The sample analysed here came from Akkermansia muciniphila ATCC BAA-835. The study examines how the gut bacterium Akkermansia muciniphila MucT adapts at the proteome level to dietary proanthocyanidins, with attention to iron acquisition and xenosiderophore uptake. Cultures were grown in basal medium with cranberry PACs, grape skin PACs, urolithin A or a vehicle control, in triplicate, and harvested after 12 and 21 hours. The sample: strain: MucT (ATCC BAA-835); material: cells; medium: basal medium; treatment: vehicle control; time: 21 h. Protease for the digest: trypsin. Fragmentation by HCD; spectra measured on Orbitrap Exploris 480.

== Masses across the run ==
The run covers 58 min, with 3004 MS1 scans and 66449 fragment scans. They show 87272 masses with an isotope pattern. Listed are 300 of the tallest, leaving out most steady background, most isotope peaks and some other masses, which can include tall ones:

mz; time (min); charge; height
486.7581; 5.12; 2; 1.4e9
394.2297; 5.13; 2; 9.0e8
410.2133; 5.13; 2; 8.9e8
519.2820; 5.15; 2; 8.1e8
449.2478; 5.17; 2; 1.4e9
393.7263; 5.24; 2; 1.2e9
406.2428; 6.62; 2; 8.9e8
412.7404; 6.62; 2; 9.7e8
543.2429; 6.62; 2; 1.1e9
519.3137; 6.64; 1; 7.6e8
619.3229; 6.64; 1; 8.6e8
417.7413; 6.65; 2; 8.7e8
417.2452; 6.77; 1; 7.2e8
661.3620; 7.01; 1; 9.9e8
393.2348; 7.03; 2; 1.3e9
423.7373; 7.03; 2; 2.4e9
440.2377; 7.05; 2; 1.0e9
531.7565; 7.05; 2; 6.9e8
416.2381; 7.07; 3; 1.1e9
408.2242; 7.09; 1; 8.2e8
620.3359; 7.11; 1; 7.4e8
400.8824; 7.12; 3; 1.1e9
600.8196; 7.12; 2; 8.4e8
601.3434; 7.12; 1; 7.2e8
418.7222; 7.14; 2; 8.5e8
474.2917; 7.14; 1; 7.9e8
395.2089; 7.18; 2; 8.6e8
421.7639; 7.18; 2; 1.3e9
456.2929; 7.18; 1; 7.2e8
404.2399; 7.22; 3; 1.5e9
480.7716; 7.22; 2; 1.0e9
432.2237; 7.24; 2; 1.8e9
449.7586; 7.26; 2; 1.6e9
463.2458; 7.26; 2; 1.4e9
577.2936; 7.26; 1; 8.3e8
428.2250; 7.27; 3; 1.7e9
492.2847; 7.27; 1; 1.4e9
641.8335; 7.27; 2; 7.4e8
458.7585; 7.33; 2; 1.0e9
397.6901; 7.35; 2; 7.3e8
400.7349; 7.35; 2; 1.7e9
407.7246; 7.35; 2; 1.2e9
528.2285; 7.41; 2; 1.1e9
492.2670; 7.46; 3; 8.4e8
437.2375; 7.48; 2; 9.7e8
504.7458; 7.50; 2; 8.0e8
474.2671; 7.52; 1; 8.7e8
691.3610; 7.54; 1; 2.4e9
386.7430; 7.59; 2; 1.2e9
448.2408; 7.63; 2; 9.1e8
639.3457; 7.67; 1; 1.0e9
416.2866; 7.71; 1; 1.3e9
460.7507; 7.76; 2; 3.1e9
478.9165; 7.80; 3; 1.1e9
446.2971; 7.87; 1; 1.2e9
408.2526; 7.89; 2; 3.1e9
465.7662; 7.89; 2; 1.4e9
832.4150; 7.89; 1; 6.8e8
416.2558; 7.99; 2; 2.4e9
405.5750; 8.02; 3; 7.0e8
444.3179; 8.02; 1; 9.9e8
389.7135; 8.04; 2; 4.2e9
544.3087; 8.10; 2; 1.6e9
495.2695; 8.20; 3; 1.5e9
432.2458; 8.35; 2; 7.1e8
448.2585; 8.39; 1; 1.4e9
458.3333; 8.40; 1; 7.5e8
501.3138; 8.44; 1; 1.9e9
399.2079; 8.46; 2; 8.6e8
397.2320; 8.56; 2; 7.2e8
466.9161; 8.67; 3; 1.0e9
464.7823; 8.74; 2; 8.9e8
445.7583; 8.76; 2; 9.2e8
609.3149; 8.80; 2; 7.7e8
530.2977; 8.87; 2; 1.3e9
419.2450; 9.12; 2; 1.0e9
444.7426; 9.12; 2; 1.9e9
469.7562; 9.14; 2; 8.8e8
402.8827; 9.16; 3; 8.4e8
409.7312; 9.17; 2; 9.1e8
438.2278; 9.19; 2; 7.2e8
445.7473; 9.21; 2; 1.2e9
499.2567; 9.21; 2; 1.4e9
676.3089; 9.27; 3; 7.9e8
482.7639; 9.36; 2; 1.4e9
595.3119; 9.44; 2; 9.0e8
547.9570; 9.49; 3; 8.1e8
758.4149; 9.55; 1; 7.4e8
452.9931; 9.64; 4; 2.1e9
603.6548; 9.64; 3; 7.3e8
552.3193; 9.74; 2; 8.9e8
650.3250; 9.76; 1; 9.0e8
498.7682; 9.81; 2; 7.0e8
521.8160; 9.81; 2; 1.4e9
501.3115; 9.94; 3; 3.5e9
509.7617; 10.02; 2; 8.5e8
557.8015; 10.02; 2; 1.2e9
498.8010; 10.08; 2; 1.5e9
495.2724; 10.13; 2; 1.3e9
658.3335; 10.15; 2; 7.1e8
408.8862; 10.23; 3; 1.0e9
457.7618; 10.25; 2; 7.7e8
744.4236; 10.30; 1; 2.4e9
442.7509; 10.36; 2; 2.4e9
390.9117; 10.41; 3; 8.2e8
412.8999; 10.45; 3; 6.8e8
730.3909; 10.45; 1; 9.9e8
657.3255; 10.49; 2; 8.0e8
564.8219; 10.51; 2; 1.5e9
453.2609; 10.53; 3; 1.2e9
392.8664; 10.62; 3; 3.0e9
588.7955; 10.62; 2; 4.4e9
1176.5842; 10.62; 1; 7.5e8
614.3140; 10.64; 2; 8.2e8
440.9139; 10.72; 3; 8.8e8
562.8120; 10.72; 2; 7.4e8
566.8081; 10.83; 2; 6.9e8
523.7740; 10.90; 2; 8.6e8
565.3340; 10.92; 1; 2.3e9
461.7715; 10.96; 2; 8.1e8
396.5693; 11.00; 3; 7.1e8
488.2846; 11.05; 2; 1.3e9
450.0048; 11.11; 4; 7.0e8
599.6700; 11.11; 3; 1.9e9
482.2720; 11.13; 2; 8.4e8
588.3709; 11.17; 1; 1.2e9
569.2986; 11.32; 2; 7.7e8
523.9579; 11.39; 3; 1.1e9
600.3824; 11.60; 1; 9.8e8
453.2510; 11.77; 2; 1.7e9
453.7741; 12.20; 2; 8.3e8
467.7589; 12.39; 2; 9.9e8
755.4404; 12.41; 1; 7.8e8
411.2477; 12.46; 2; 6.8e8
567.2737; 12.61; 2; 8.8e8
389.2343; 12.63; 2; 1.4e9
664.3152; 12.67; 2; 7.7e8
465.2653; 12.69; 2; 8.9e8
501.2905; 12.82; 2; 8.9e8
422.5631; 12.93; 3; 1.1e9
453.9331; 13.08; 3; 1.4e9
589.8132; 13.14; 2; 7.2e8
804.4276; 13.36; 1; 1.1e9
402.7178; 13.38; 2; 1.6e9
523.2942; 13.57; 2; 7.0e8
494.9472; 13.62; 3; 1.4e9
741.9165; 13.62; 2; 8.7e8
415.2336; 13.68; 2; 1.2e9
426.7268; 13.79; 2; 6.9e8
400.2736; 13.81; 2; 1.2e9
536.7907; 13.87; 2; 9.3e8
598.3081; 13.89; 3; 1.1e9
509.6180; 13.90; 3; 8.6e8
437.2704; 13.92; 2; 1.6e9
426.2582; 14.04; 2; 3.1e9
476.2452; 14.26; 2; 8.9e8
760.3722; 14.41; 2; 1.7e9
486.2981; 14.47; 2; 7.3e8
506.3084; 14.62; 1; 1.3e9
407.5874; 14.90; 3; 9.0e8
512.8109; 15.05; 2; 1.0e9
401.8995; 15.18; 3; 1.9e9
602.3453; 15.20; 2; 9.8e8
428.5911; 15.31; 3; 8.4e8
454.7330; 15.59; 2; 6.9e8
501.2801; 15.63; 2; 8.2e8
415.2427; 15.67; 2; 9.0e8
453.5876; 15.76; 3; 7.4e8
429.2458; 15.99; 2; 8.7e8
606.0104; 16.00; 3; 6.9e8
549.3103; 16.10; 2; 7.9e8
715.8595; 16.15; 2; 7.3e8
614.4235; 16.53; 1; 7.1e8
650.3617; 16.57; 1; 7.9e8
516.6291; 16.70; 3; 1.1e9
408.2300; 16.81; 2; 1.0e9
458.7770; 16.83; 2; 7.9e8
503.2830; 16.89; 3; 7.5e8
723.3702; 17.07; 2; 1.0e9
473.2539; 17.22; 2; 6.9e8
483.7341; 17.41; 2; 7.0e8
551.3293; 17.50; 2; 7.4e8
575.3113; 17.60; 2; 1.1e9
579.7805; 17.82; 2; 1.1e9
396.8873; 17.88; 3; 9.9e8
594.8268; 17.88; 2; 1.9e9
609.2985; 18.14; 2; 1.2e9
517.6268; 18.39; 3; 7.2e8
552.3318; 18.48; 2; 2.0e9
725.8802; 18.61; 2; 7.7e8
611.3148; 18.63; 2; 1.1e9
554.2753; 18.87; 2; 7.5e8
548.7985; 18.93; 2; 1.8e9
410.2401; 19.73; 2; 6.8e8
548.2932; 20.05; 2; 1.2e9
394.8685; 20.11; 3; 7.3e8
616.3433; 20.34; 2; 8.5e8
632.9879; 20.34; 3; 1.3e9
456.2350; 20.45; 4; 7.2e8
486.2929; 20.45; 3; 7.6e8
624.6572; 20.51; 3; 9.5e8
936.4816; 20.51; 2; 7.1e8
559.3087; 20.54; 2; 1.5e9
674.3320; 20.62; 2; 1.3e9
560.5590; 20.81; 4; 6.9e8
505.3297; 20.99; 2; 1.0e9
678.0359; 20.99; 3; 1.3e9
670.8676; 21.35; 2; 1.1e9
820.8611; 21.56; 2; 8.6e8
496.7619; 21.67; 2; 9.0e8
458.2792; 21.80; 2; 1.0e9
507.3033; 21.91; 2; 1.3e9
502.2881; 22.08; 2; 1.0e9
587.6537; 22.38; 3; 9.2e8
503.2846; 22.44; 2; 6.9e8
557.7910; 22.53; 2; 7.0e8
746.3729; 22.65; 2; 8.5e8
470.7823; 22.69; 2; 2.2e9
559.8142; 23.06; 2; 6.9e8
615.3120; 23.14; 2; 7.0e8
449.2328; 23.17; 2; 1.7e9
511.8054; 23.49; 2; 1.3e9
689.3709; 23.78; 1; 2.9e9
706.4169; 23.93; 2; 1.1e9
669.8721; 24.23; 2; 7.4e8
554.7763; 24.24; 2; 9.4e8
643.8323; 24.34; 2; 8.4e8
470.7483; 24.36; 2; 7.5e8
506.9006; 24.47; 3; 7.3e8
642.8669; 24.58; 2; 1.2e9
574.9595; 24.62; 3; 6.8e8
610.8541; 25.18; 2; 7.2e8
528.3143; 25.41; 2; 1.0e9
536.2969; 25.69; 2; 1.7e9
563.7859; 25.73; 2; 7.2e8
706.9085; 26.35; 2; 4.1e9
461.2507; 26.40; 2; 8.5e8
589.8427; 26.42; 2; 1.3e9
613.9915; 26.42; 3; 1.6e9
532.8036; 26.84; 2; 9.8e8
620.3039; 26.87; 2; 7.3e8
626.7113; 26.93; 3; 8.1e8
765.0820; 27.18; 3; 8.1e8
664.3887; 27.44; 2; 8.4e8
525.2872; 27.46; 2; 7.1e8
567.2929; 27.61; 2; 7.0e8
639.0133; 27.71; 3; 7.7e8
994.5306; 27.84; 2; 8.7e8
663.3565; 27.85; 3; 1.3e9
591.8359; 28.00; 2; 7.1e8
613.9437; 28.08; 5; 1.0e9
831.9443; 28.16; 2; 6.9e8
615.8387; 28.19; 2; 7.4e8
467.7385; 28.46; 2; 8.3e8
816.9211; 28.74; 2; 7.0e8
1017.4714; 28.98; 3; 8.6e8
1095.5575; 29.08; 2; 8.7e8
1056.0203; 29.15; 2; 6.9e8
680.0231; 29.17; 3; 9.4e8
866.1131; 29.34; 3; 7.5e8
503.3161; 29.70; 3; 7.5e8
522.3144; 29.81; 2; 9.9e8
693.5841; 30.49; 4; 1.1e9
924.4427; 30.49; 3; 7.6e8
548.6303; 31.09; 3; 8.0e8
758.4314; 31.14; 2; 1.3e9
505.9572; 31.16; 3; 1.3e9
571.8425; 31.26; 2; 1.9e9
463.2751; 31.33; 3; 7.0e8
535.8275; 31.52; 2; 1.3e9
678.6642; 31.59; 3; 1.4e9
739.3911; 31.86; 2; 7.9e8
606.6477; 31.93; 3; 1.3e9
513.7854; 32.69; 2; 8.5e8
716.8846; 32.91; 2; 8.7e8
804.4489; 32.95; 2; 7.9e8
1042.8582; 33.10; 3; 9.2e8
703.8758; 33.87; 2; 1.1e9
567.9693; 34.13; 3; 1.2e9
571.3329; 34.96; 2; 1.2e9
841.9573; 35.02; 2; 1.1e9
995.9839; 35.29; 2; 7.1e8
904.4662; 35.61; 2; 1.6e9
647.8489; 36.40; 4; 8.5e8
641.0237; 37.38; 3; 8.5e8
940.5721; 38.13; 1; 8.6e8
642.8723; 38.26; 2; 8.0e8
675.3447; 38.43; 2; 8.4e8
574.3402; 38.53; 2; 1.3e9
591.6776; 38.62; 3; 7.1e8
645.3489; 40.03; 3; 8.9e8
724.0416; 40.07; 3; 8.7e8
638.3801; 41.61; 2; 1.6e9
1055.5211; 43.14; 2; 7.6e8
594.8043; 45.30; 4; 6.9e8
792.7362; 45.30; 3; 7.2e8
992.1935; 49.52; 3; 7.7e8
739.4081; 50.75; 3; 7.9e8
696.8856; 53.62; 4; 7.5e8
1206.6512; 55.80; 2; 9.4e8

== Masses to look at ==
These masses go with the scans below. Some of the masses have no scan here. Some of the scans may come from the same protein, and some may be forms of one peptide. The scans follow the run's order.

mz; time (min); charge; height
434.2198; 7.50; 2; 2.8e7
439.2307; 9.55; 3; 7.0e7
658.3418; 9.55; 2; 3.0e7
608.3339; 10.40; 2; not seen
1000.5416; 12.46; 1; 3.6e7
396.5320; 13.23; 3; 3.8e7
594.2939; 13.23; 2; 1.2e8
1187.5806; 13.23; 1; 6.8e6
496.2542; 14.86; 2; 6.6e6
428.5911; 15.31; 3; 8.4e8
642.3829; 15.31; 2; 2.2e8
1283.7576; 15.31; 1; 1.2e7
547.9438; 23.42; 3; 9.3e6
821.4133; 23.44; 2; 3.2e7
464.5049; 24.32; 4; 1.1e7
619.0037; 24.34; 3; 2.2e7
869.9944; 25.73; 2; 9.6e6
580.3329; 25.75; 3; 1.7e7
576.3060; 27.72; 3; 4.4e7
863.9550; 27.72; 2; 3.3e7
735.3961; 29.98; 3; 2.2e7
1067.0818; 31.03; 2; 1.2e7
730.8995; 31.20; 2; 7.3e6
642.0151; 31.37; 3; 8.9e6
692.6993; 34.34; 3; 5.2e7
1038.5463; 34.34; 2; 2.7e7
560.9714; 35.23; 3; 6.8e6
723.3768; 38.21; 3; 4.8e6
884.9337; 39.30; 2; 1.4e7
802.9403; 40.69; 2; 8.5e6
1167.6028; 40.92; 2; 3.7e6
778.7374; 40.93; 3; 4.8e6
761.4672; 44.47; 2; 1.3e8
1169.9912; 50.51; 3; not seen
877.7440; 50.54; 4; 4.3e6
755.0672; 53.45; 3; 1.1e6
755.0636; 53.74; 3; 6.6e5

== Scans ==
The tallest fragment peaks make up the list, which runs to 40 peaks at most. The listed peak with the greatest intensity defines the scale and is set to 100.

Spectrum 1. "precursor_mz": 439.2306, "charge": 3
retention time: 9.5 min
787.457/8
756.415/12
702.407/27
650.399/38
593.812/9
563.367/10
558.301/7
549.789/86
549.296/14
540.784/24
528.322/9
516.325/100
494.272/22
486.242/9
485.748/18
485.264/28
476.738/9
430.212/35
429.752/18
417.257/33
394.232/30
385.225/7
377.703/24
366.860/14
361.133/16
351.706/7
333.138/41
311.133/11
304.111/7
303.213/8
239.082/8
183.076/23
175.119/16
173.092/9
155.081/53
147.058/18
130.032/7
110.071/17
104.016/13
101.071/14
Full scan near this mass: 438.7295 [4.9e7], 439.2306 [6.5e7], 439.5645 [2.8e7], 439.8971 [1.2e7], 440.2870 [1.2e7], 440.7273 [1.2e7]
Leading candidate: EAQEAHSFIRK
Confidence in the match: almost certain, 99%
Next best: none close
Assigned peaks: {"y2": 303.213, "y4": 563.367, "y5": 650.399, "y6": 787.457, "y6++": 394.232, "y7++": 429.752, "y8++": 494.272, "y9++": 558.301, "y6-H2O++": 385.225, "y8-H2O++": 485.264, "y9-H2O++": 549.296, "y9-NH3++": 549.789, "b2-H2O": 183.076, "b3-H2O": 311.133, "a2": 173.092, "internal FIR": 417.257, "immonium Q": 101.071, "immonium H": 110.071}

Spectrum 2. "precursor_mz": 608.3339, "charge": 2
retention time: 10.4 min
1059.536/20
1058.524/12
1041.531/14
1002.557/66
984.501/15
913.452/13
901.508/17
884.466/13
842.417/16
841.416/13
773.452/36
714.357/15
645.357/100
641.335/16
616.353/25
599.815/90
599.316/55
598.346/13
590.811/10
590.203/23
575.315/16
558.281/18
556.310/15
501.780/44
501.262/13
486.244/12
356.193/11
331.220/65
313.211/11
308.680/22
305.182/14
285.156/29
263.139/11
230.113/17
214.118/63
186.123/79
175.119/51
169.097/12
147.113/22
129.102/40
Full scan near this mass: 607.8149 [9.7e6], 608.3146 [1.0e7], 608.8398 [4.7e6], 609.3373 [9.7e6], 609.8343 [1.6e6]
Leading candidate: YVVLGHSERR
Confidence in the match: highly likely, 90%
Next best: none close
Assigned peaks: {"y1": 175.119, "y2": 331.220, "b2": 263.139, "b9": 1041.531, "y2-H2O": 313.211, "precursor-NH3++": 599.815}

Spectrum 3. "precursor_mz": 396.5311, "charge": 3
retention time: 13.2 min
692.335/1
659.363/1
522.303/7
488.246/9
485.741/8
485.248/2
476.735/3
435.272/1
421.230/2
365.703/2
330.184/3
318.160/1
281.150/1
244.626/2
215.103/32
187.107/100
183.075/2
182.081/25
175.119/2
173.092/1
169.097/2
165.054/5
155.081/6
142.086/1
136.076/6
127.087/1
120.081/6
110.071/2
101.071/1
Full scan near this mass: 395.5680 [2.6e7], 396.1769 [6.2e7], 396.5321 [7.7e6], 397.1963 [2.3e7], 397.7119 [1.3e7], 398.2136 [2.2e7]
Relative to scan 1, this peptide measures about 128.10 Da lighter. Moved by the same mass, divided by the ion's charge: scan 1's y2 to 175.119 (y1 here), y4 to 435.272 (y3 here), y5 to 522.303 (y4 here), y6 to 659.363 (y5 here), y6++ to 330.184 (y5++ here).
Leading candidate: EAQEAHSFIR
Confidence in the match: almost certain, 99%
Next best: none close
Assigned peaks: {"y1": 175.119, "y3": 435.272, "y4": 522.303, "y5": 659.363, "y5++": 330.184, "y6++": 365.703, "y8-H2O++": 485.248, "y8-NH3++": 485.741, "b2-H2O": 183.075, "a2": 173.092, "immonium Q": 101.071, "immonium H": 110.071, "immonium F": 120.081}

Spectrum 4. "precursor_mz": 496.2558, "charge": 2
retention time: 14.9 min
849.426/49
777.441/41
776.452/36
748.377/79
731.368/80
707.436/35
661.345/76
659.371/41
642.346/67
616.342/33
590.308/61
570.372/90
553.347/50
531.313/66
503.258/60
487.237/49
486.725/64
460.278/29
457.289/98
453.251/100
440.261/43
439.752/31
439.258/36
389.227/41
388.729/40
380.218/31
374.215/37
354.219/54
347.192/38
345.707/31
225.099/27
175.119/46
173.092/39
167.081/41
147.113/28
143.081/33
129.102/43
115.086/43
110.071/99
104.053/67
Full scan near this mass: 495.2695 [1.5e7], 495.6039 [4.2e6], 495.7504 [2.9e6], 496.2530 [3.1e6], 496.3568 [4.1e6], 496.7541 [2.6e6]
Leading candidate: AATSAMNLGR
Confidence in the match: almost certain, 99%
Next best: none close
Assigned peaks: {"y1": 175.119, "y5": 590.308, "y6": 661.345, "y7": 748.377, "y8": 849.426, "b2": 143.081, "a2": 115.086, "immonium M": 104.053}
Likely also present: QMDLEQAR (2+, m/z 495.74): y3 374.215, y4 503.258, y5 616.342, y6 731.368

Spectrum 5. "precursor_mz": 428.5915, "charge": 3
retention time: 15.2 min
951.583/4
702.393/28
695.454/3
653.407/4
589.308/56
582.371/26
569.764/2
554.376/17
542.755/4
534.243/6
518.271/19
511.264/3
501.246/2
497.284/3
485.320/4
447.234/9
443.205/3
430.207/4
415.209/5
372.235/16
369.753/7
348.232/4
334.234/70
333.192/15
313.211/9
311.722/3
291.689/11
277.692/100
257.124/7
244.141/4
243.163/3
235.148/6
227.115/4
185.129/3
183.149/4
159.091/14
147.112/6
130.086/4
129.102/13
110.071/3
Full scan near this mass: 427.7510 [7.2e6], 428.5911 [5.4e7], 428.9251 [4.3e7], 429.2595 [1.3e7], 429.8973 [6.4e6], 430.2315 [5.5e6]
Leading candidate: SRKPIIAANWK
Confidence in the match: almost certain, 99%
Next best: none close
Assigned peaks: {"y1": 147.112, "y2": 333.192, "y3": 447.234, "y4": 518.271, "y5": 589.308, "y6": 702.393, "b2": 244.141, "b3": 372.235, "b4++": 235.148, "b5": 582.371, "b5++": 291.689, "b6": 695.454, "b6++": 348.232, "y1-H2O": 129.102, "y1-NH3": 130.086, "y3-NH3": 430.207, "y4-NH3": 501.246, "b2-NH3": 227.115, "a5": 554.376, "internal IA": 185.129, "internal AAN": 257.124, "internal AANW": 443.205, "immonium W": 159.091}

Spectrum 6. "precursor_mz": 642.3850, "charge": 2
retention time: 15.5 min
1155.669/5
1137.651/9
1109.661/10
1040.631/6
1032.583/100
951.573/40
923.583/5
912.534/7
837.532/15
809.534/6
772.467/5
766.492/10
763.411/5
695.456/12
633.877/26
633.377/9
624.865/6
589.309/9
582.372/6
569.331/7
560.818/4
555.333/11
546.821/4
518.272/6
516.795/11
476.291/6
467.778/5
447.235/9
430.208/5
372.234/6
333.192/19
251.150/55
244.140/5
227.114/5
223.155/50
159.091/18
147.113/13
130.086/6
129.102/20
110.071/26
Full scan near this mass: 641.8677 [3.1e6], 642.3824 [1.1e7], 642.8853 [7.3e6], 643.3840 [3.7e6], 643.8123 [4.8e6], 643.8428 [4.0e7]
The same neutral mass as scan 5, in a different charge state and at about the same time. The peaks in common include scan 5's b3, b5, b6, y1, y2, y3, y4 and y5.
Leading candidate: SRKPIIAANWK
Confidence in the match: almost certain, 99%
Next best: none close
Assigned peaks: {"y1": 147.113, "y2": 333.192, "y3": 447.235, "y4": 518.272, "y5": 589.309, "y8": 912.534, "y9": 1040.631, "b2": 244.140, "b3": 372.234, "b5": 582.372, "b6": 695.456, "b7": 766.492, "b8": 837.532, "b9": 951.573, "b9++": 476.291, "b10": 1137.651, "b10++": 569.331, "y1-H2O": 129.102, "y1-NH3": 130.086, "y3-NH3": 430.208, "b2-NH3": 227.114, "b9-NH3++": 467.778, "b10-NH3++": 560.818, "a8": 809.534, "a9": 923.583, "a10": 1109.661, "precursor-H2O++": 633.377, "immonium W": 159.091}

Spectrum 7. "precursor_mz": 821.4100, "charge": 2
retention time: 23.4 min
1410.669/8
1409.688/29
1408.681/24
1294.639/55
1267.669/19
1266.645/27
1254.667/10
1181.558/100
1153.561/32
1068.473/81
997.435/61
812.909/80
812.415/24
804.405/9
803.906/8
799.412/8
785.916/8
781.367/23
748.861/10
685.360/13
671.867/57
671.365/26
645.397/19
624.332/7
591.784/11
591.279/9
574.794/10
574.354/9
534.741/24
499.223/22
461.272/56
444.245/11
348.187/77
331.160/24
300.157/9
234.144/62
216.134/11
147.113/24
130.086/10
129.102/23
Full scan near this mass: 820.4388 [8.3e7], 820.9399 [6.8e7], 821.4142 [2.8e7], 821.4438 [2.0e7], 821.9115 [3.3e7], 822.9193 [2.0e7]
Leading candidate: RQYFGETDAIINSK
Confidence in the match: highly likely, 90%
Next best: none close
Assigned peaks: {"y1": 147.113, "y2": 234.144, "y3": 348.187, "y4": 461.272, "y5": 574.354, "y6": 645.397, "b6": 781.367, "b8": 997.435, "b8++": 499.223, "b9": 1068.473, "b9++": 534.741, "b10": 1181.558, "b10++": 591.279, "b11": 1294.639, "b12": 1408.681, "y1-H2O": 129.102, "y1-NH3": 130.086, "y2-H2O": 216.134, "y3-NH3": 331.160, "y4-NH3": 444.245, "a10": 1153.561, "a11": 1266.645, "precursor-H2O++": 812.415, "internal DAI": 300.157, "b10++ isotope": 591.784, "b12 isotope": 1409.688}

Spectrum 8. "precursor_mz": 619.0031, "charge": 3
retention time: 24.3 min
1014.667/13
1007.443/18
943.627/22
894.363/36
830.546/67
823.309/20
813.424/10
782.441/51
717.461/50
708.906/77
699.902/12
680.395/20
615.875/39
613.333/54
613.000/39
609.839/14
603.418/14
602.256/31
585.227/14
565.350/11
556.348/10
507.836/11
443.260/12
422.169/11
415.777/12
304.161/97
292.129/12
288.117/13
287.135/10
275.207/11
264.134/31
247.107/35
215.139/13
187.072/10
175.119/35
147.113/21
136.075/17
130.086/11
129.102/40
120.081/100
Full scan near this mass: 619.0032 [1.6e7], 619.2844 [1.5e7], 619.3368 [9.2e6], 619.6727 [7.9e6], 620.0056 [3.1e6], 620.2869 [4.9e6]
Leading candidate: QYFGETDAIINSKIKK
Confidence in the match: almost certain, 99%
Next best: none close
Assigned peaks: {"y1": 147.113, "y2": 275.207, "y5": 603.418, "y6": 717.461, "y7": 830.546, "y7++": 415.777, "y8": 943.627, "y9": 1014.667, "y9++": 507.836, "y10++": 565.350, "y11++": 615.875, "y12++": 680.395, "y13++": 708.906, "y14++": 782.441, "b2": 292.129, "y1-H2O": 129.102, "y1-NH3": 130.086, "y10-H2O++": 556.348, "y13-H2O++": 699.902, "b3-NH3": 422.169, "b8-H2O": 894.363, "b9-H2O": 1007.443, "a2": 264.134, "precursor-H2O+++": 613.000, "precursor-NH3+++": 613.333, "internal GE": 187.072, "internal GET": 288.117, "internal INSK": 443.260, "immonium F": 120.081, "immonium Y": 136.075}

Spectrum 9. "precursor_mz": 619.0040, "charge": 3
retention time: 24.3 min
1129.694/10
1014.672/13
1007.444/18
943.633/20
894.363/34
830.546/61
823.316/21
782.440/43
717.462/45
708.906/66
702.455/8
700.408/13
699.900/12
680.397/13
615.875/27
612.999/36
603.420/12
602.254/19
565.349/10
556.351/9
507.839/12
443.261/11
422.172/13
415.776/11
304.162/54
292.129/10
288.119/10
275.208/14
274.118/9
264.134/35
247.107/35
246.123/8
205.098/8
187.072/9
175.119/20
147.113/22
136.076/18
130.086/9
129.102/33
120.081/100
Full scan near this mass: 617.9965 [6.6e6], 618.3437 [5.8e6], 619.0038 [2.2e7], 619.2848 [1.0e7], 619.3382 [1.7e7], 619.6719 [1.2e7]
Same precursor as scan 8 and at about the same time. Shared peaks include scan 8's y8, y9, y9++, y10++, y11++, y12++, y13++ and y14++.
Leading candidate: QYFGETDAIINSKIKK
Confidence in the match: almost certain, 99%
Next best: none close
Assigned peaks: {"y1": 147.113, "y2": 275.208, "y5": 603.420, "y6": 717.462, "y7": 830.546, "y7++": 415.776, "y8": 943.633, "y9": 1014.672, "y9++": 507.839, "y10": 1129.694, "y10++": 565.349, "y11++": 615.875, "y12++": 680.397, "y13++": 708.906, "y14++": 782.440, "b2": 292.129, "y1-H2O": 129.102, "y1-NH3": 130.086, "y10-H2O++": 556.351, "y13-H2O++": 699.900, "b2-H2O": 274.118, "b3-NH3": 422.172, "b8-H2O": 894.363, "b9-H2O": 1007.444, "a2": 264.134, "precursor-H2O+++": 612.999, "internal GE": 187.072, "internal FG": 205.098, "internal GET": 288.119, "internal INSK": 443.261, "immonium F": 120.081, "immonium Y": 136.076, "y13-H2O++ isotope": 700.408}

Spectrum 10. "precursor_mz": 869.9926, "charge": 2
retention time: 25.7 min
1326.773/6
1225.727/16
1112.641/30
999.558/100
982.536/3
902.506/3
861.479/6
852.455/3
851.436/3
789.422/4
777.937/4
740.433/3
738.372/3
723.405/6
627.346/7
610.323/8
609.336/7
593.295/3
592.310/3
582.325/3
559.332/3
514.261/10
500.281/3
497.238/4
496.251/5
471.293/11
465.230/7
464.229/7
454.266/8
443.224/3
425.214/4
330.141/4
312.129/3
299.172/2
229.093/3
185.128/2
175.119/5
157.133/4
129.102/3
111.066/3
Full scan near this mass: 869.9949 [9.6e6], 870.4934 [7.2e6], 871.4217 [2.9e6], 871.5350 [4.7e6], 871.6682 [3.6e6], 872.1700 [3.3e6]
Leading candidate: AINNTLLPLTEQQKR
Confidence in the match: almost certain, 99%
Next best: none close
Assigned peaks: {"y1": 175.119, "y4": 559.332, "y6": 789.422, "y7": 902.506, "y8": 999.558, "y8++": 500.281, "y9": 1112.641, "y10": 1225.727, "y11": 1326.773, "y13++": 777.937, "b2": 185.128, "b3": 299.172, "b5": 514.261, "b6": 627.346, "b7": 740.433, "y8-NH3": 982.536, "b5-H2O": 496.251, "b5-NH3": 497.238, "b6-H2O": 609.336, "b6-NH3": 610.323, "b7-NH3": 723.405, "a2": 157.133, "precursor-NH3++": 861.479, "internal NN": 229.093, "internal NNT-H2O": 312.129, "internal NNT": 330.141, "internal INNT": 443.224}

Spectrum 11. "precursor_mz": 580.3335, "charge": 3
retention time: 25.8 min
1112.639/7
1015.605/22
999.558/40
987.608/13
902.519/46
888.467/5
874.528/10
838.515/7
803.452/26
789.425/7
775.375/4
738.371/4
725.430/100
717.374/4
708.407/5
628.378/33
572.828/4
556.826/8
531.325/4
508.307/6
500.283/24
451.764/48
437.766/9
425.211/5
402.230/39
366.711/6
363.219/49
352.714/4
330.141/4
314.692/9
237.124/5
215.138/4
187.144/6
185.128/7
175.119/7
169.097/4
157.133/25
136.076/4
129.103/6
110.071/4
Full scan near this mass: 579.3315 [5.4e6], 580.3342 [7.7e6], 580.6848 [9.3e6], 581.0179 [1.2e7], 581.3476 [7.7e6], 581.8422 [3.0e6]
The same neutral mass as scan 10, at another charge and at about the same time. Recurring here: scan 10's b2, y1, y6, y7, y8, y8++ and y9.
Leading candidate: AINNTLLPLTEQQKR
Confidence in the match: highly likely, 90%
Next best: none close
Assigned peaks: {"y1": 175.119, "y6": 789.425, "y7": 902.519, "y7++": 451.764, "y8": 999.558, "y8++": 500.283, "y9": 1112.639, "y9++": 556.826, "b2": 185.128, "a2": 157.133, "internal NNT": 330.141}

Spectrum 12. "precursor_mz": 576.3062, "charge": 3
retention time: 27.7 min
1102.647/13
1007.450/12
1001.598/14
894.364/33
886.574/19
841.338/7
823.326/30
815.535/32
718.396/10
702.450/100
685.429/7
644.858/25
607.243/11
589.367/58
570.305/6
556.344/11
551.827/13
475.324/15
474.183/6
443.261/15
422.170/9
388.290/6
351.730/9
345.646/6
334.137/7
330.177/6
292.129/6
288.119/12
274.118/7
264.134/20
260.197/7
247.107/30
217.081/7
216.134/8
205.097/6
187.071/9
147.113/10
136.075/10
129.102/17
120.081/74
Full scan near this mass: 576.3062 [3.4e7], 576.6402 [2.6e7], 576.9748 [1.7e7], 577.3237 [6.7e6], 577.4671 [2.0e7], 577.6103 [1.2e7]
Compared with scan 8, the neutral mass is about 128.09 Da lighter. Recurring here: that scan's b2 and y1. Shifted by that mass, divided by the ion's charge: scan 8's y5 to 475.324 (y4 here), y6 to 589.367 (y5 here), y7 to 702.450 (y6 here), y7++ to 351.730 (y6++ here), y8 to 815.535 (y7 here).
Leading candidate: QYFGETDAIINSKIK
Confidence in the match: almost certain, 99%
Next best: none close
Assigned peaks: {"y1": 147.113, "y2": 260.197, "y3": 388.290, "y4": 475.324, "y5": 589.367, "y6": 702.450, "y6++": 351.730, "y7": 815.535, "y8": 886.574, "y9": 1001.598, "y10": 1102.647, "y10++": 551.827, "y12++": 644.858, "y13++": 718.396, "b2": 292.129, "b7": 841.338, "y1-H2O": 129.102, "y6-NH3": 685.429, "b2-H2O": 274.118, "b3-NH3": 422.170, "b7-H2O": 823.326, "b8-H2O": 894.364, "b9-H2O": 1007.450, "a2": 264.134, "precursor-H2O+++": 570.305, "internal GE": 187.071, "internal FG": 205.097, "internal SK": 216.134, "internal TD": 217.081, "internal GET": 288.119, "internal NSK": 330.177, "internal FGE": 334.137, "internal INSK": 443.261, "immonium F": 120.081, "immonium Y": 136.075}

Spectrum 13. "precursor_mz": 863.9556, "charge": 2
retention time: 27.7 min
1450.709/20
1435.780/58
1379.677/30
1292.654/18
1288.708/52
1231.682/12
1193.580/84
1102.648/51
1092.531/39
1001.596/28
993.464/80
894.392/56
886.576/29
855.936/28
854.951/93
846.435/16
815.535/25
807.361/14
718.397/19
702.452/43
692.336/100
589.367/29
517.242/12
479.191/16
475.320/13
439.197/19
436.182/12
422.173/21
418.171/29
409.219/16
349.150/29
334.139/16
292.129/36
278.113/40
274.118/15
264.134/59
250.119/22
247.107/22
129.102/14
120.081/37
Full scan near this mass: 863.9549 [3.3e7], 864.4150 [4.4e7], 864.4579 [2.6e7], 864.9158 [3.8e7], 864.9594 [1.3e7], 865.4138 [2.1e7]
Same neutral mass as scan 12, in a different charge state and at about the same time. Recurring here: scan 12's y4, y5, y6, y7, y8, y9, y10 and y13++.
Leading candidate: QYFGETDAIINSKIK
Confidence in the match: almost certain, 99%
Next best: none close
Assigned peaks: {"y4": 475.320, "y5": 589.367, "y6": 702.452, "y7": 815.535, "y8": 886.576, "y9": 1001.596, "y10": 1102.648, "y11": 1231.682, "y12": 1288.708, "y13": 1435.780, "y13++": 718.397, "b2": 292.129, "b3": 439.197, "y1-H2O": 129.102, "b2-H2O": 274.118, "b3-NH3": 422.173, "b4-NH3": 479.191, "a2": 264.134, "precursor-H2O++": 854.951, "internal FGE": 334.139, "immonium F": 120.081}
Likely also present: NYASVTVVSDPADYAR (2+, m/z 864.41): b2 278.113, b3 349.150, y3 409.219, b4 436.182, y6 692.336, y7 807.361, y8 894.392, y9 993.464, y10 1092.531, y11 1193.580, y12 1292.654, y13 1379.677, y14 1450.709

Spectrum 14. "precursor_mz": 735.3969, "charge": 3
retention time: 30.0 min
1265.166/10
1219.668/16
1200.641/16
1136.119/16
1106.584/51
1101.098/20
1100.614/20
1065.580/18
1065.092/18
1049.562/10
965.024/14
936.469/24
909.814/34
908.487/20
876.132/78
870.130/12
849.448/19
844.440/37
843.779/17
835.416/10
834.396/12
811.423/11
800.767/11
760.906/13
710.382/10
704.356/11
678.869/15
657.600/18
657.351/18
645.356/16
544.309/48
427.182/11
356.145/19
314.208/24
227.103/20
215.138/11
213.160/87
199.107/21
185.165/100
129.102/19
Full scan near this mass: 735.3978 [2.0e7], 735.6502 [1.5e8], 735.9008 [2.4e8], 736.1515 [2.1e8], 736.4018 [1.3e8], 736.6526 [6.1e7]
Leading candidate: not identified

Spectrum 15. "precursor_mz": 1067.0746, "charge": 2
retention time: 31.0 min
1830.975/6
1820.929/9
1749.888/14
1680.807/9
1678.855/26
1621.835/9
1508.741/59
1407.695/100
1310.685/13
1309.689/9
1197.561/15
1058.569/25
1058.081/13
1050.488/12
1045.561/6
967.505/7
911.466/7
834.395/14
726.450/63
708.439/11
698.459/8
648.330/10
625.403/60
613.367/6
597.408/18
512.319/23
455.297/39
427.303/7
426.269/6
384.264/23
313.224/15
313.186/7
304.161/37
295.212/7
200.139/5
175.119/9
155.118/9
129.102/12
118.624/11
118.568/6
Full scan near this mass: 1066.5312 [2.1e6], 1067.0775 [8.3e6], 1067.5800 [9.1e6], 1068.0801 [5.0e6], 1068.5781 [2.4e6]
Leading candidate: KAIAAGITPIFCIGETKDER
Confidence in the match: almost certain, 99%
Next best: none close
Assigned peaks: {"y1": 175.119, "y2": 304.161, "y5": 648.330, "y7": 834.395, "y9": 1050.488, "y10": 1197.561, "y12": 1407.695, "y13": 1508.741, "y14": 1621.835, "y15": 1678.855, "y16": 1749.888, "y17": 1820.929, "y18++": 967.505, "b2": 200.139, "b3": 313.224, "b4": 384.264, "b5": 455.297, "b6": 512.319, "b7": 625.403, "b8": 726.450, "b3-H2O": 295.212, "b8-H2O": 708.439, "a5": 427.303, "a7": 597.408, "a8": 698.459, "precursor-NH3++": 1058.569, "internal IAAG": 313.186}

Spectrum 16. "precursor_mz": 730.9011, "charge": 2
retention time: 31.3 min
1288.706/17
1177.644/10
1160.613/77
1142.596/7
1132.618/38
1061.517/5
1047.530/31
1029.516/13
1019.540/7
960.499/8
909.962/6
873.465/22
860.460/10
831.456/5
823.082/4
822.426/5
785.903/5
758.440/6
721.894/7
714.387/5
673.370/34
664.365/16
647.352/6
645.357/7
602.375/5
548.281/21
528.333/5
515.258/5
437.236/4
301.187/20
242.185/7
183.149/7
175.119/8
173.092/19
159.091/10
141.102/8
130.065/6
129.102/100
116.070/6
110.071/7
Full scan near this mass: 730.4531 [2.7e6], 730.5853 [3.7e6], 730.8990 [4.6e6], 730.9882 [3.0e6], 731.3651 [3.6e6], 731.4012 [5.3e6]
Leading candidate: RPFLMIDSSLKGP
Confidence in the match: almost certain, 99%
Next best: none close
Assigned peaks: {"y1": 116.070, "y2": 173.092, "y3": 301.187, "b5": 645.357, "b6": 758.440, "b7": 873.465, "b7++": 437.236, "b8": 960.499, "b9": 1047.530, "b10": 1160.613, "b11": 1288.706, "b12++": 673.370, "b9-H2O": 1029.516, "b9-H2O++": 515.258, "b10-H2O": 1142.596, "b12-H2O++": 664.365, "a9": 1019.540, "a10": 1132.618, "precursor-H2O++": 721.894, "internal LK": 242.185}

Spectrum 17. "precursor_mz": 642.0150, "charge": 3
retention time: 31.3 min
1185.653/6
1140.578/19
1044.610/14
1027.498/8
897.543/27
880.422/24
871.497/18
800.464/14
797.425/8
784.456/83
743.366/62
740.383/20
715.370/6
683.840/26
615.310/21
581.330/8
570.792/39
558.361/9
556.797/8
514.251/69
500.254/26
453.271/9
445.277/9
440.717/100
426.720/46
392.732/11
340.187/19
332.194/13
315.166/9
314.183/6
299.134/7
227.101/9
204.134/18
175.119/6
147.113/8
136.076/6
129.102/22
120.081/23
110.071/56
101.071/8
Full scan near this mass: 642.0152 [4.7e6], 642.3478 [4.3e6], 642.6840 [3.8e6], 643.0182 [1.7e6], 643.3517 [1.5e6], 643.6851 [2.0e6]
Leading candidate: SRELEQHFLPELLQGK
Confidence in the match: almost certain, 99%
Next best: none close
Assigned peaks: {"y1": 147.113, "y2": 204.134, "y3": 332.194, "y4": 445.277, "y5": 558.361, "y7": 784.456, "y7++": 392.732, "y8": 897.543, "y9": 1044.610, "b5": 615.310, "b6": 743.366, "b7": 880.422, "b7++": 440.717, "b8": 1027.498, "b8++": 514.251, "b9": 1140.578, "b9++": 570.792, "b11++": 683.840, "b12++": 740.383, "y1-H2O": 129.102, "y3-H2O": 314.183, "y3-NH3": 315.166, "a6": 715.370, "internal PE": 227.101, "internal LPE": 340.187, "internal LPEL": 453.271, "internal PELLQ": 581.330, "immonium Q": 101.071, "immonium H": 110.071, "immonium F": 120.081}

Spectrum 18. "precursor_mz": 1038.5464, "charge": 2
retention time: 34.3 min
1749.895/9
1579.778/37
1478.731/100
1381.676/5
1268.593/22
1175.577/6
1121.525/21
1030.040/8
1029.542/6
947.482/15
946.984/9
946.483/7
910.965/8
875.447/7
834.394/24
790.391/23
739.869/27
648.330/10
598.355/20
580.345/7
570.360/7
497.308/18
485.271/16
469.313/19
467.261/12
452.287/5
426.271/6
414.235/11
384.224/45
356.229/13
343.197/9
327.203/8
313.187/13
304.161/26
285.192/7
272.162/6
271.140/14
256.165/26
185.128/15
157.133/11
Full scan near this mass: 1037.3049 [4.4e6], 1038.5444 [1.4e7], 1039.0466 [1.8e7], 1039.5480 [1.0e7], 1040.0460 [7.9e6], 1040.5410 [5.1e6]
Against scan 15, the neutral mass is about 57.06 Da lighter. Recurring here: that scan's y2, y5 and y7. Moved by the same mass: scan 15's b3 to 256.165, b4 to 327.203.
Leading candidate: AIAAGITPIFC[Propionamide]IGETKDER
Confidence in the match: highly likely, 90%
Next best: none close
Assigned peaks: {"y2": 304.161, "y5": 648.330, "y7": 834.394, "y8": 947.482, "y9": 1121.525, "y10": 1268.593, "y11": 1381.676, "y12": 1478.731, "y12++": 739.869, "y13": 1579.778, "y13++": 790.391, "y15": 1749.895, "y15++": 875.447, "y16++": 910.965, "y17++": 946.483, "b2": 185.128, "b3": 256.165, "b4": 327.203, "b5": 384.224, "b6": 497.308, "b7": 598.355, "b7-H2O": 580.345, "a2": 157.133, "a5": 356.229, "a6": 469.313, "a7": 570.360, "precursor-H2O++": 1029.542, "internal GIT": 272.162, "internal IAAG": 313.187, "internal AGIT": 343.197, "y17++ isotope": 946.984, "precursor-H2O++ isotope": 1030.040}

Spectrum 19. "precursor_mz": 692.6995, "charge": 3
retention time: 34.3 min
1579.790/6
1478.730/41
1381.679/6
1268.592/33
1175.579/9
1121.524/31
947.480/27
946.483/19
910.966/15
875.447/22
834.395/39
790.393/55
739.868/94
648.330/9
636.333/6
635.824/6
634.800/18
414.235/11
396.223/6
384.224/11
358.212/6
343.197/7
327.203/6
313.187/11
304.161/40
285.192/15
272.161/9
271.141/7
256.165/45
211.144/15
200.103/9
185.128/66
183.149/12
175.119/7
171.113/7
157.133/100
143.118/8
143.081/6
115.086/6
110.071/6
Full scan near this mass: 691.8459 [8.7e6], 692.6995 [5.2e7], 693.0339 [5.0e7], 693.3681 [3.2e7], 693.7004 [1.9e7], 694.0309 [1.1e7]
The same neutral mass as scan 18, at another charge and at about the same time. Shared peaks include that scan's y11, y12, y12++, y13, y13++, y15++, y16++ and y17++.
Leading candidate: AIAAGITPIFC[Propionamide]IGETKDER
Confidence in the match: highly likely, 90%
Next best: none close
Assigned peaks: {"y1": 175.119, "y2": 304.161, "y5": 648.330, "y7": 834.395, "y8": 947.480, "y9": 1121.524, "y10": 1268.592, "y10++": 634.800, "y11": 1381.679, "y12": 1478.730, "y12++": 739.868, "y13": 1579.790, "y13++": 790.393, "y15++": 875.447, "y16++": 910.966, "y17++": 946.483, "b2": 185.128, "b3": 256.165, "b4": 327.203, "b5": 384.224, "a2": 157.133, "internal AA-CO": 115.086, "internal AA": 143.081, "internal GI-CO": 143.118, "internal GI": 171.113, "internal PI-CO": 183.149, "internal AAG": 200.103, "internal PI": 211.144, "internal GIT": 272.161, "internal IAAG": 313.187, "internal AGIT": 343.197, "internal PIF": 358.212}

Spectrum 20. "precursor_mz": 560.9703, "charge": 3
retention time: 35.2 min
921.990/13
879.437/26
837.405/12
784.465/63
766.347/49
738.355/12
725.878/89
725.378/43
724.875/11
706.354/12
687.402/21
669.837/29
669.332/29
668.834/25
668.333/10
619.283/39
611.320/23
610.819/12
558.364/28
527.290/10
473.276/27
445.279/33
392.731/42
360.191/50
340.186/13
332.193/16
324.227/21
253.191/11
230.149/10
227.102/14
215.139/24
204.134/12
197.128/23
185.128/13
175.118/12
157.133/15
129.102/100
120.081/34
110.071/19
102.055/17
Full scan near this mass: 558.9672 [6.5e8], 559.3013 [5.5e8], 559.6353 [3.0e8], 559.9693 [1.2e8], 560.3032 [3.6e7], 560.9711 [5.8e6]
Compared with scan 17, this peptide measures about 243.13 Da lighter. Recurring here: that scan's y2, y3, y4, y5, y7 and y7++.
Leading candidate: ELEQHFLPELLQGK
Confidence in the match: highly likely, 90%
Next best: none close
Assigned peaks: {"y2": 204.134, "y3": 332.193, "y4": 445.279, "y5": 558.364, "y6": 687.402, "y7": 784.465, "y7++": 392.731, "y1-H2O": 129.102, "b5-H2O": 619.283, "b6-H2O": 766.347, "b7-H2O": 879.437, "a1": 102.055, "a2": 215.139, "internal LPE": 340.186, "immonium H": 110.071, "immonium F": 120.081}

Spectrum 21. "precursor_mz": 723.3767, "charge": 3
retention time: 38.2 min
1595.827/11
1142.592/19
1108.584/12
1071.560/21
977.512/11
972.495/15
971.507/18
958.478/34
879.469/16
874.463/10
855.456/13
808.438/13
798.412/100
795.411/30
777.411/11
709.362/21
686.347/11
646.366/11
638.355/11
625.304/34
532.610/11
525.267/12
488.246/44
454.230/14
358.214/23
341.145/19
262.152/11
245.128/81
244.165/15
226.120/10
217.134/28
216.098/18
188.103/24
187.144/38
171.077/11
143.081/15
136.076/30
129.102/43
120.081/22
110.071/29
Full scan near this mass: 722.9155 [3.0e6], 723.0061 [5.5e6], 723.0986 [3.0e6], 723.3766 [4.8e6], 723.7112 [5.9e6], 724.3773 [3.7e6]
Leading candidate: NTPFIPQDLALYAVHPESR
Confidence in the match: almost certain, 99%
Next best: none close
Assigned peaks: {"y2": 262.152, "y4": 488.246, "y5": 625.304, "y7": 795.411, "y8": 958.478, "y9": 1071.560, "y10": 1142.592, "y14": 1595.827, "b2": 216.098, "b7": 798.412, "y2-NH3": 245.128, "y7-H2O": 777.411, "a2": 188.103, "internal PQ": 226.120, "internal PQD": 341.145, "internal PFI": 358.214, "internal IPQD": 454.230, "internal PQDLA": 525.267, "internal PQDLAL": 638.355, "immonium H": 110.071, "immonium F": 120.081, "immonium Y": 136.076}

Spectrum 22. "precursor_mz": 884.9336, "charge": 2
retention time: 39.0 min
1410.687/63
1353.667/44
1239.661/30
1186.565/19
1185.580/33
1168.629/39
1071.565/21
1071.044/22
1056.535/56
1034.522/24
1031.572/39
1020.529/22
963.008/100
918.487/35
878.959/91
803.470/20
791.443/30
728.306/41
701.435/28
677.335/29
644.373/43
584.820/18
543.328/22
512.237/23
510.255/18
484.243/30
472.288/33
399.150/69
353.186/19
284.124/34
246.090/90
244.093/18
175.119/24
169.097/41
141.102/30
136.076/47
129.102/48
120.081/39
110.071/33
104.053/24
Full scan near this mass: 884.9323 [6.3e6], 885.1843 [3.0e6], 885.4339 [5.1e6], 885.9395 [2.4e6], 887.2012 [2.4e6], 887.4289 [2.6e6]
Leading candidate: MNIGPAEGTQFIESFK
Confidence in the match: highly likely, 90%
Next best: none close
Assigned peaks: {"y4": 510.255, "y9": 1056.535, "y10": 1185.580, "y12": 1353.667, "y12++": 677.335, "y13": 1410.687, "b2": 246.090, "y1-H2O": 129.102, "immonium M": 104.053, "immonium F": 120.081}

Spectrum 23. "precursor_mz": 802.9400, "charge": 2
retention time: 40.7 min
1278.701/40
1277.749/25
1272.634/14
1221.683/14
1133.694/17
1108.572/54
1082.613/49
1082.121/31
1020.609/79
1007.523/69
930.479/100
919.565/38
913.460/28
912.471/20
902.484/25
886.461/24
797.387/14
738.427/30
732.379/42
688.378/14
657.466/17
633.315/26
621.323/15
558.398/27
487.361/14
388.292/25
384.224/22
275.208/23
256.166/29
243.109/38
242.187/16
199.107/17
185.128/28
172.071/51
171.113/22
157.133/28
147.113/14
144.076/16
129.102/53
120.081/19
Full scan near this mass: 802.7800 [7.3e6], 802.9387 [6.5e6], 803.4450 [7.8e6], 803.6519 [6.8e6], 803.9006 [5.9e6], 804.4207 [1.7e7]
Relative to scan 19, this peptide measures about 471.21 Da lighter. The peaks in common include scan 19's b2, b3 and b5. Shifted by that mass: that scan's y10 to 797.387 (y7 here), y12 to 1007.523 (y9 here), y13 to 1108.572 (y10 here).
Leading candidate: AIAAGITPIFCIGETK
Confidence in the match: almost certain, 99%
Next best: none close
Assigned peaks: {"y1": 147.113, "y7": 797.387, "y9": 1007.523, "y10": 1108.572, "b2": 185.128, "b3": 256.166, "b5": 384.224, "y1-H2O": 129.102, "a2": 157.133, "immonium F": 120.081}

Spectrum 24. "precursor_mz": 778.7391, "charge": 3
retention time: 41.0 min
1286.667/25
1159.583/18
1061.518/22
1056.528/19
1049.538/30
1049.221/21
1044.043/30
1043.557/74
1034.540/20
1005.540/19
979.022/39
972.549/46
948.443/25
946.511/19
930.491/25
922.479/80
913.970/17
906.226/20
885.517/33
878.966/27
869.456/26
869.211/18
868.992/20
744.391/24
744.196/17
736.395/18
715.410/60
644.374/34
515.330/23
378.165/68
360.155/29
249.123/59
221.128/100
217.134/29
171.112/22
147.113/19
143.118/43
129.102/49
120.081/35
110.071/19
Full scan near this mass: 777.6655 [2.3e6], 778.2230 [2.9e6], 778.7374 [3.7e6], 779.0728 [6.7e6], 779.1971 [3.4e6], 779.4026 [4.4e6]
Leading candidate: TFEISGLDGKNEASGLAELLNR
Confidence in the match: almost certain, 99%
Next best: none close
Assigned peaks: {"y4": 515.330, "y5": 644.374, "y6": 715.410, "y8": 885.517, "y9": 972.549, "y12": 1286.667, "y14++": 736.395, "y17++": 878.966, "y18++": 922.479, "y19++": 979.022, "b2": 249.123, "b3": 378.165, "y18-NH3++": 913.970, "y20-H2O++": 1034.540, "b3-H2O": 360.155, "a2": 221.128, "internal GL-CO": 143.118, "internal GL": 171.112, "immonium F": 120.081}

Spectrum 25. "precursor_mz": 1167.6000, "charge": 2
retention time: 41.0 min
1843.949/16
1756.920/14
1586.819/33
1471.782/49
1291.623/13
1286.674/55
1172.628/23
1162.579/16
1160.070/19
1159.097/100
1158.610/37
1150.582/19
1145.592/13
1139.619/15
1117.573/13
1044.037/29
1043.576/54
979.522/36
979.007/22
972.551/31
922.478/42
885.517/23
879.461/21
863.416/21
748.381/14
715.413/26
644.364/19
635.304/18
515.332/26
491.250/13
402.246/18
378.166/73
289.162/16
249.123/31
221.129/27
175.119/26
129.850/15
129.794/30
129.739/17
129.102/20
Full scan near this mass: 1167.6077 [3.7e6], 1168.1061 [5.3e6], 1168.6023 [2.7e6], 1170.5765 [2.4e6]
Same neutral mass as scan 24, in a different charge state and at about the same time. The peaks in common include scan 24's y4, y5, y6, y8, y9, y12, y18++ and y19++.
Leading candidate: TFEISGLDGKNEASGLAELLNR
Confidence in the match: almost certain, 99%
Next best: none close
Assigned peaks: {"y1": 175.119, "y2": 289.162, "y3": 402.246, "y4": 515.332, "y5": 644.364, "y6": 715.413, "y8": 885.517, "y9": 972.551, "y10": 1043.576, "y11": 1172.628, "y12": 1286.674, "y14": 1471.782, "y15": 1586.819, "y17": 1756.920, "y18": 1843.949, "y18++": 922.478, "y19++": 979.007, "b2": 249.123, "b3": 378.166, "b4": 491.250, "b6": 635.304, "b7": 748.381, "b8": 863.416, "b11": 1162.579, "b12": 1291.623, "a2": 221.129, "precursor-H2O++": 1158.610, "precursor-NH3++": 1159.097}

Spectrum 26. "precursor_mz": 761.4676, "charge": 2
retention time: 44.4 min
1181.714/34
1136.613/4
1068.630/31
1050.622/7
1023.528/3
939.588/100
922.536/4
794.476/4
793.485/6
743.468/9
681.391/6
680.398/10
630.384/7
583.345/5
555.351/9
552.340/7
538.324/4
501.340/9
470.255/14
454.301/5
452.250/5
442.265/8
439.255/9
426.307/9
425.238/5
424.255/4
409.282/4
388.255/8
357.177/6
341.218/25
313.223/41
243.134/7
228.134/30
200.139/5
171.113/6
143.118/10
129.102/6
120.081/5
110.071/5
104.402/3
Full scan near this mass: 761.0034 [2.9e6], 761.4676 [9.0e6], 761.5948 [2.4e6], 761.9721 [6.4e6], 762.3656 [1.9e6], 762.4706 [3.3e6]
Leading candidate: LGGILEPVLEIQLK
Confidence in the match: about even, 50%
Next best: LGGILEPVLEIQIK - about even, 50%
I/L variants: identical fragment masses.
Assigned peaks for the first candidate: {"y3": 388.255, "y4": 501.340, "y5": 630.384, "y6": 743.468, "y8": 939.588, "y9": 1068.630, "y10": 1181.714, "b2": 171.113, "b3": 228.134, "b4": 341.218, "b5": 454.301, "b6": 583.345, "b7": 680.398, "y1-H2O": 129.102, "y9-H2O": 1050.622, "a2": 143.118, "a3": 200.139, "a4": 313.223, "a5": 426.307, "a6": 555.351, "internal LE": 243.134, "internal LEPV": 439.255, "internal PVLEI": 552.340}

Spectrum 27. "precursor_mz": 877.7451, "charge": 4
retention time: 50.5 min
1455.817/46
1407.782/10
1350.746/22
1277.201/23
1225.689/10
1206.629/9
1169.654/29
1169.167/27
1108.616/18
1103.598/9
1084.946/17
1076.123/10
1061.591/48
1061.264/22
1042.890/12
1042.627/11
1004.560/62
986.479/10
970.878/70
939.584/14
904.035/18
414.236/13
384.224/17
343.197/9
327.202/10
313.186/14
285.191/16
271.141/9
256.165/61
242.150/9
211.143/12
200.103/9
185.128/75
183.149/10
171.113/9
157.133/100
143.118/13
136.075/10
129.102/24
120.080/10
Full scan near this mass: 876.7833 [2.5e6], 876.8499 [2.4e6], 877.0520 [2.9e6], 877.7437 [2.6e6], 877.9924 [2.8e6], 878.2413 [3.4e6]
Leading candidate: AIAAGITPIFCIGETKDERLGGILEPVLEIQLK
Confidence in the match: about even, 45%
Next best: AIAAGITPIFCIGETKDERLGGILEPVLEIQIK - about even, 45%
I/L variants: identical fragment masses.
Assigned peaks for the first candidate: {"y8": 939.584, "y16++": 904.035, "y19++": 1076.123, "y21++": 1169.167, "y22++": 1225.689, "y23++": 1277.201, "y24++": 1350.746, "y26++": 1455.817, "y26+++": 970.878, "y27+++": 1004.560, "y29+++": 1061.264, "y30+++": 1084.946, "y31+++": 1108.616, "b2": 185.128, "b3": 256.165, "b4": 327.202, "b5": 384.224, "y1-H2O": 129.102, "a2": 157.133, "internal GI-CO": 143.118, "internal GI": 171.113, "internal PI-CO": 183.149, "internal AAG": 200.103, "internal PI": 211.143, "internal IQ": 242.150, "internal IAAG": 313.186, "internal AGIT": 343.197, "immonium F": 120.080, "y29+++ isotope": 1061.591}

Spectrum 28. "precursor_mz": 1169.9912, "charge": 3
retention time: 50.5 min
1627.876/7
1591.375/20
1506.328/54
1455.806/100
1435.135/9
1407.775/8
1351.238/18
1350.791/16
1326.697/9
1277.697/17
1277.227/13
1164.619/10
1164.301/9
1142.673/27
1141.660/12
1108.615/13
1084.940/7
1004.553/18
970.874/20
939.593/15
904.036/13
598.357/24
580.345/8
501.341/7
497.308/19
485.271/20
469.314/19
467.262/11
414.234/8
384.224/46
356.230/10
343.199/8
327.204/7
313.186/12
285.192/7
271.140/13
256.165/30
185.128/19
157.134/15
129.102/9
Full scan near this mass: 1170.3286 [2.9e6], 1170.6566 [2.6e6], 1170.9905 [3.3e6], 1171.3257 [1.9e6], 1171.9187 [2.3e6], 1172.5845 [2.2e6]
Leading candidate: AIAAGITPIFCIGETKDERLGGILEPVLEIQLK
Confidence in the match: about even, 45%
Next best: AIAAGITPIFCIGETKDERLGGILEPVLEIQIK - about even, 45%
I/L variants: identical fragment masses.
Assigned peaks for the first candidate: {"y4": 501.341, "y8": 939.593, "y16++": 904.036, "y26++": 1455.806, "y27++": 1506.328, "y29++": 1591.375, "y30+++": 1084.940, "y31+++": 1108.615, "b2": 185.128, "b3": 256.165, "b4": 327.204, "b5": 384.224, "b6": 497.308, "b7": 598.357, "y1-H2O": 129.102, "b7-H2O": 580.345, "a2": 157.134, "a5": 356.230, "a6": 469.314, "precursor-NH3+++": 1164.301, "internal IAAG": 313.186, "internal AGIT": 343.199}

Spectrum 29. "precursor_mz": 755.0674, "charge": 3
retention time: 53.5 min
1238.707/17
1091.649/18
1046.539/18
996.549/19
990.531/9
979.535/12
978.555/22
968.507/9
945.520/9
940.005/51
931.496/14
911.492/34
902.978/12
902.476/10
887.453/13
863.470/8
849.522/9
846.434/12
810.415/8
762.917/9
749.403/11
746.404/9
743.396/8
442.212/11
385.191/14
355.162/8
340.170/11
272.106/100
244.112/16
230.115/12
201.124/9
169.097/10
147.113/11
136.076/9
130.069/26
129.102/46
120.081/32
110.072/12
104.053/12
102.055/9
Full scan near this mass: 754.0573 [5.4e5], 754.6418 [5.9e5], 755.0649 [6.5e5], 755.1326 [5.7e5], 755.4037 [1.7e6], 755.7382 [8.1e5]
Leading candidate: [Delta:H(2)C(2)]-MNIGPAEGTQFIESFKNLIK
Confidence in the match: less likely, 35%
Next best: none close
Assigned peaks: {"y1": 147.113, "y7": 849.522, "y8": 978.555, "y9": 1091.649, "y10": 1238.707, "y13++": 762.917, "y16++": 911.492, "y17++": 940.005, "y18++": 996.549, "b2": 272.106, "b3": 385.191, "b4": 442.212, "y1-H2O": 129.102, "y16-NH3++": 902.978, "y17-NH3++": 931.496, "a1": 130.069, "a2": 244.112, "internal PA": 169.097, "internal TQ": 230.115, "internal GPAE": 355.162, "immonium E": 102.055, "immonium M": 104.053, "immonium F": 120.081}

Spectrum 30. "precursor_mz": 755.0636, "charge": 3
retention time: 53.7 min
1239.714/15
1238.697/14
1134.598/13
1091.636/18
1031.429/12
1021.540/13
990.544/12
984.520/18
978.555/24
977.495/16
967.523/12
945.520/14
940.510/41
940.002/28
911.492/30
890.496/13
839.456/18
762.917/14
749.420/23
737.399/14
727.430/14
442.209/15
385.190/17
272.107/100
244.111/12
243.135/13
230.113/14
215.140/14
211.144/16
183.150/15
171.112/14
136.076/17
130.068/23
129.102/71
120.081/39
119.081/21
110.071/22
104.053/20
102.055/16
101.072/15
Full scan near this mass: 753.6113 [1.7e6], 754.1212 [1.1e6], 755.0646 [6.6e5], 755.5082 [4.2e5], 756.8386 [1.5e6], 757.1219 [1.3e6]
Leading candidate: [Delta:H(2)C(2)]-MNIGPAEGTQFIESFKNLIK
Confidence in the match: less likely, 35%
Next best: none close
Assigned peaks: {"y8": 978.555, "y9": 1091.636, "y10": 1238.697, "y13++": 762.917, "y16++": 911.492, "y17++": 940.002, "b2": 272.107, "b3": 385.190, "b4": 442.209, "y1-H2O": 129.102, "a1": 130.068, "a2": 244.111, "internal IG": 171.112, "internal TQ": 230.113, "immonium Q": 101.072, "immonium E": 102.055, "immonium M": 104.053, "immonium F": 120.081, "y17++ isotope": 940.510}

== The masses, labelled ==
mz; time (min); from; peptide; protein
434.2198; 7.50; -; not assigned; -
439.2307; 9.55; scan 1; EAQEAHSFIRK; tpiA
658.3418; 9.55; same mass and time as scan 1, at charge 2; EAQEAHSFIRK; tpiA
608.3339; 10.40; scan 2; YVVLGHSERR; tpiA
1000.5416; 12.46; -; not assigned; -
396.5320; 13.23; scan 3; EAQEAHSFIR; tpiA
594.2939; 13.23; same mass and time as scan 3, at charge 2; EAQEAHSFIR; tpiA
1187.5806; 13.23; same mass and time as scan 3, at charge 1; EAQEAHSFIR; tpiA
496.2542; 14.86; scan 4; AATSAMNLGR; SecDF P1 head subdomain domain-containing protein (B2UPS2)
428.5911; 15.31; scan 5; SRKPIIAANWK; tpiA
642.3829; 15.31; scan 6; SRKPIIAANWK; tpiA
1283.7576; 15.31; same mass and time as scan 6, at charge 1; SRKPIIAANWK; tpiA
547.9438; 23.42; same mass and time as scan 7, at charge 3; RQYFGETDAIINSK; tpiA
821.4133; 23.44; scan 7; RQYFGETDAIINSK; tpiA
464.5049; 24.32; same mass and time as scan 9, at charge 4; QYFGETDAIINSKIKK; tpiA
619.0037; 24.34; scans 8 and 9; QYFGETDAIINSKIKK; tpiA
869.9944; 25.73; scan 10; AINNTLLPLTEQQKR; SecDF P1 head subdomain domain-containing protein (B2UPS2)
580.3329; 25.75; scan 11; AINNTLLPLTEQQKR; SecDF P1 head subdomain domain-containing protein (B2UPS2)
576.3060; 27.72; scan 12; QYFGETDAIINSKIK; tpiA
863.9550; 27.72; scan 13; QYFGETDAIINSKIK; tpiA
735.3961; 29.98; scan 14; not assigned; -
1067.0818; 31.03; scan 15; KAIAAGITPIFCIGETKDER; tpiA
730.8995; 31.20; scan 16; RPFLMIDSSLKGP; SecDF P1 head subdomain domain-containing protein (B2UPS2)
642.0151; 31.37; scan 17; SRELEQHFLPELLQGK; SecDF P1 head subdomain domain-containing protein (B2UPS2)
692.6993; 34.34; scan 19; AIAAGITPIFC[Propionamide]IGETKDER; tpiA
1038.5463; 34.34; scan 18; AIAAGITPIFC[Propionamide]IGETKDER; tpiA
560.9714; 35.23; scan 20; ELEQHFLPELLQGK; SecDF P1 head subdomain domain-containing protein (B2UPS2)
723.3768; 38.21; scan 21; NTPFIPQDLALYAVHPESR; SecDF P1 head subdomain domain-containing protein (B2UPS2)
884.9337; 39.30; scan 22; MNIGPAEGTQFIESFK; tpiA
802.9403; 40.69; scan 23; AIAAGITPIFCIGETK; tpiA
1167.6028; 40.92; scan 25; TFEISGLDGKNEASGLAELLNR; SecDF P1 head subdomain domain-containing protein (B2UPS2)
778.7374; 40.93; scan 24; TFEISGLDGKNEASGLAELLNR; SecDF P1 head subdomain domain-containing protein (B2UPS2)
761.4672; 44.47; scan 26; LGGILEPVLEIQLK (I or L uncertain); tpiA
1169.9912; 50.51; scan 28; AIAAGITPIFCIGETKDERLGGILEPVLEIQLK (I or L uncertain); tpiA
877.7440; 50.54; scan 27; AIAAGITPIFCIGETKDERLGGILEPVLEIQLK (I or L uncertain); tpiA
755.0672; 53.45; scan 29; [Delta:H(2)C(2)]-MNIGPAEGTQFIESFKNLIK (only a guess); tpiA, if the peptide is right
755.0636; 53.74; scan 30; [Delta:H(2)C(2)]-MNIGPAEGTQFIESFKNLIK (only a guess); tpiA, if the peptide is right

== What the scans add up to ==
- Scans 1, 2, 3, 5, 6, 7, 8, 9, 12, 13, 15, 18, 19, 22, 23, 26, 27 and 28: 13 peptides of Triosephosphate isomerase (tpiA, B2UP29). These scans cover residues 2-28, 93-151 and 185-195 of its 254 residues. Scans 29 and 30 may belong here too.
- Scans 4, 10, 11, 16, 17, 20, 21, 24 and 25: 7 peptides of SecDF P1 head subdomain domain-containing protein (Amuc_2142, B2UPS2). These scans cover residues 79-88, 112-133, 140-158, 281-295, 310-325 and 482-494 of its 494 residues.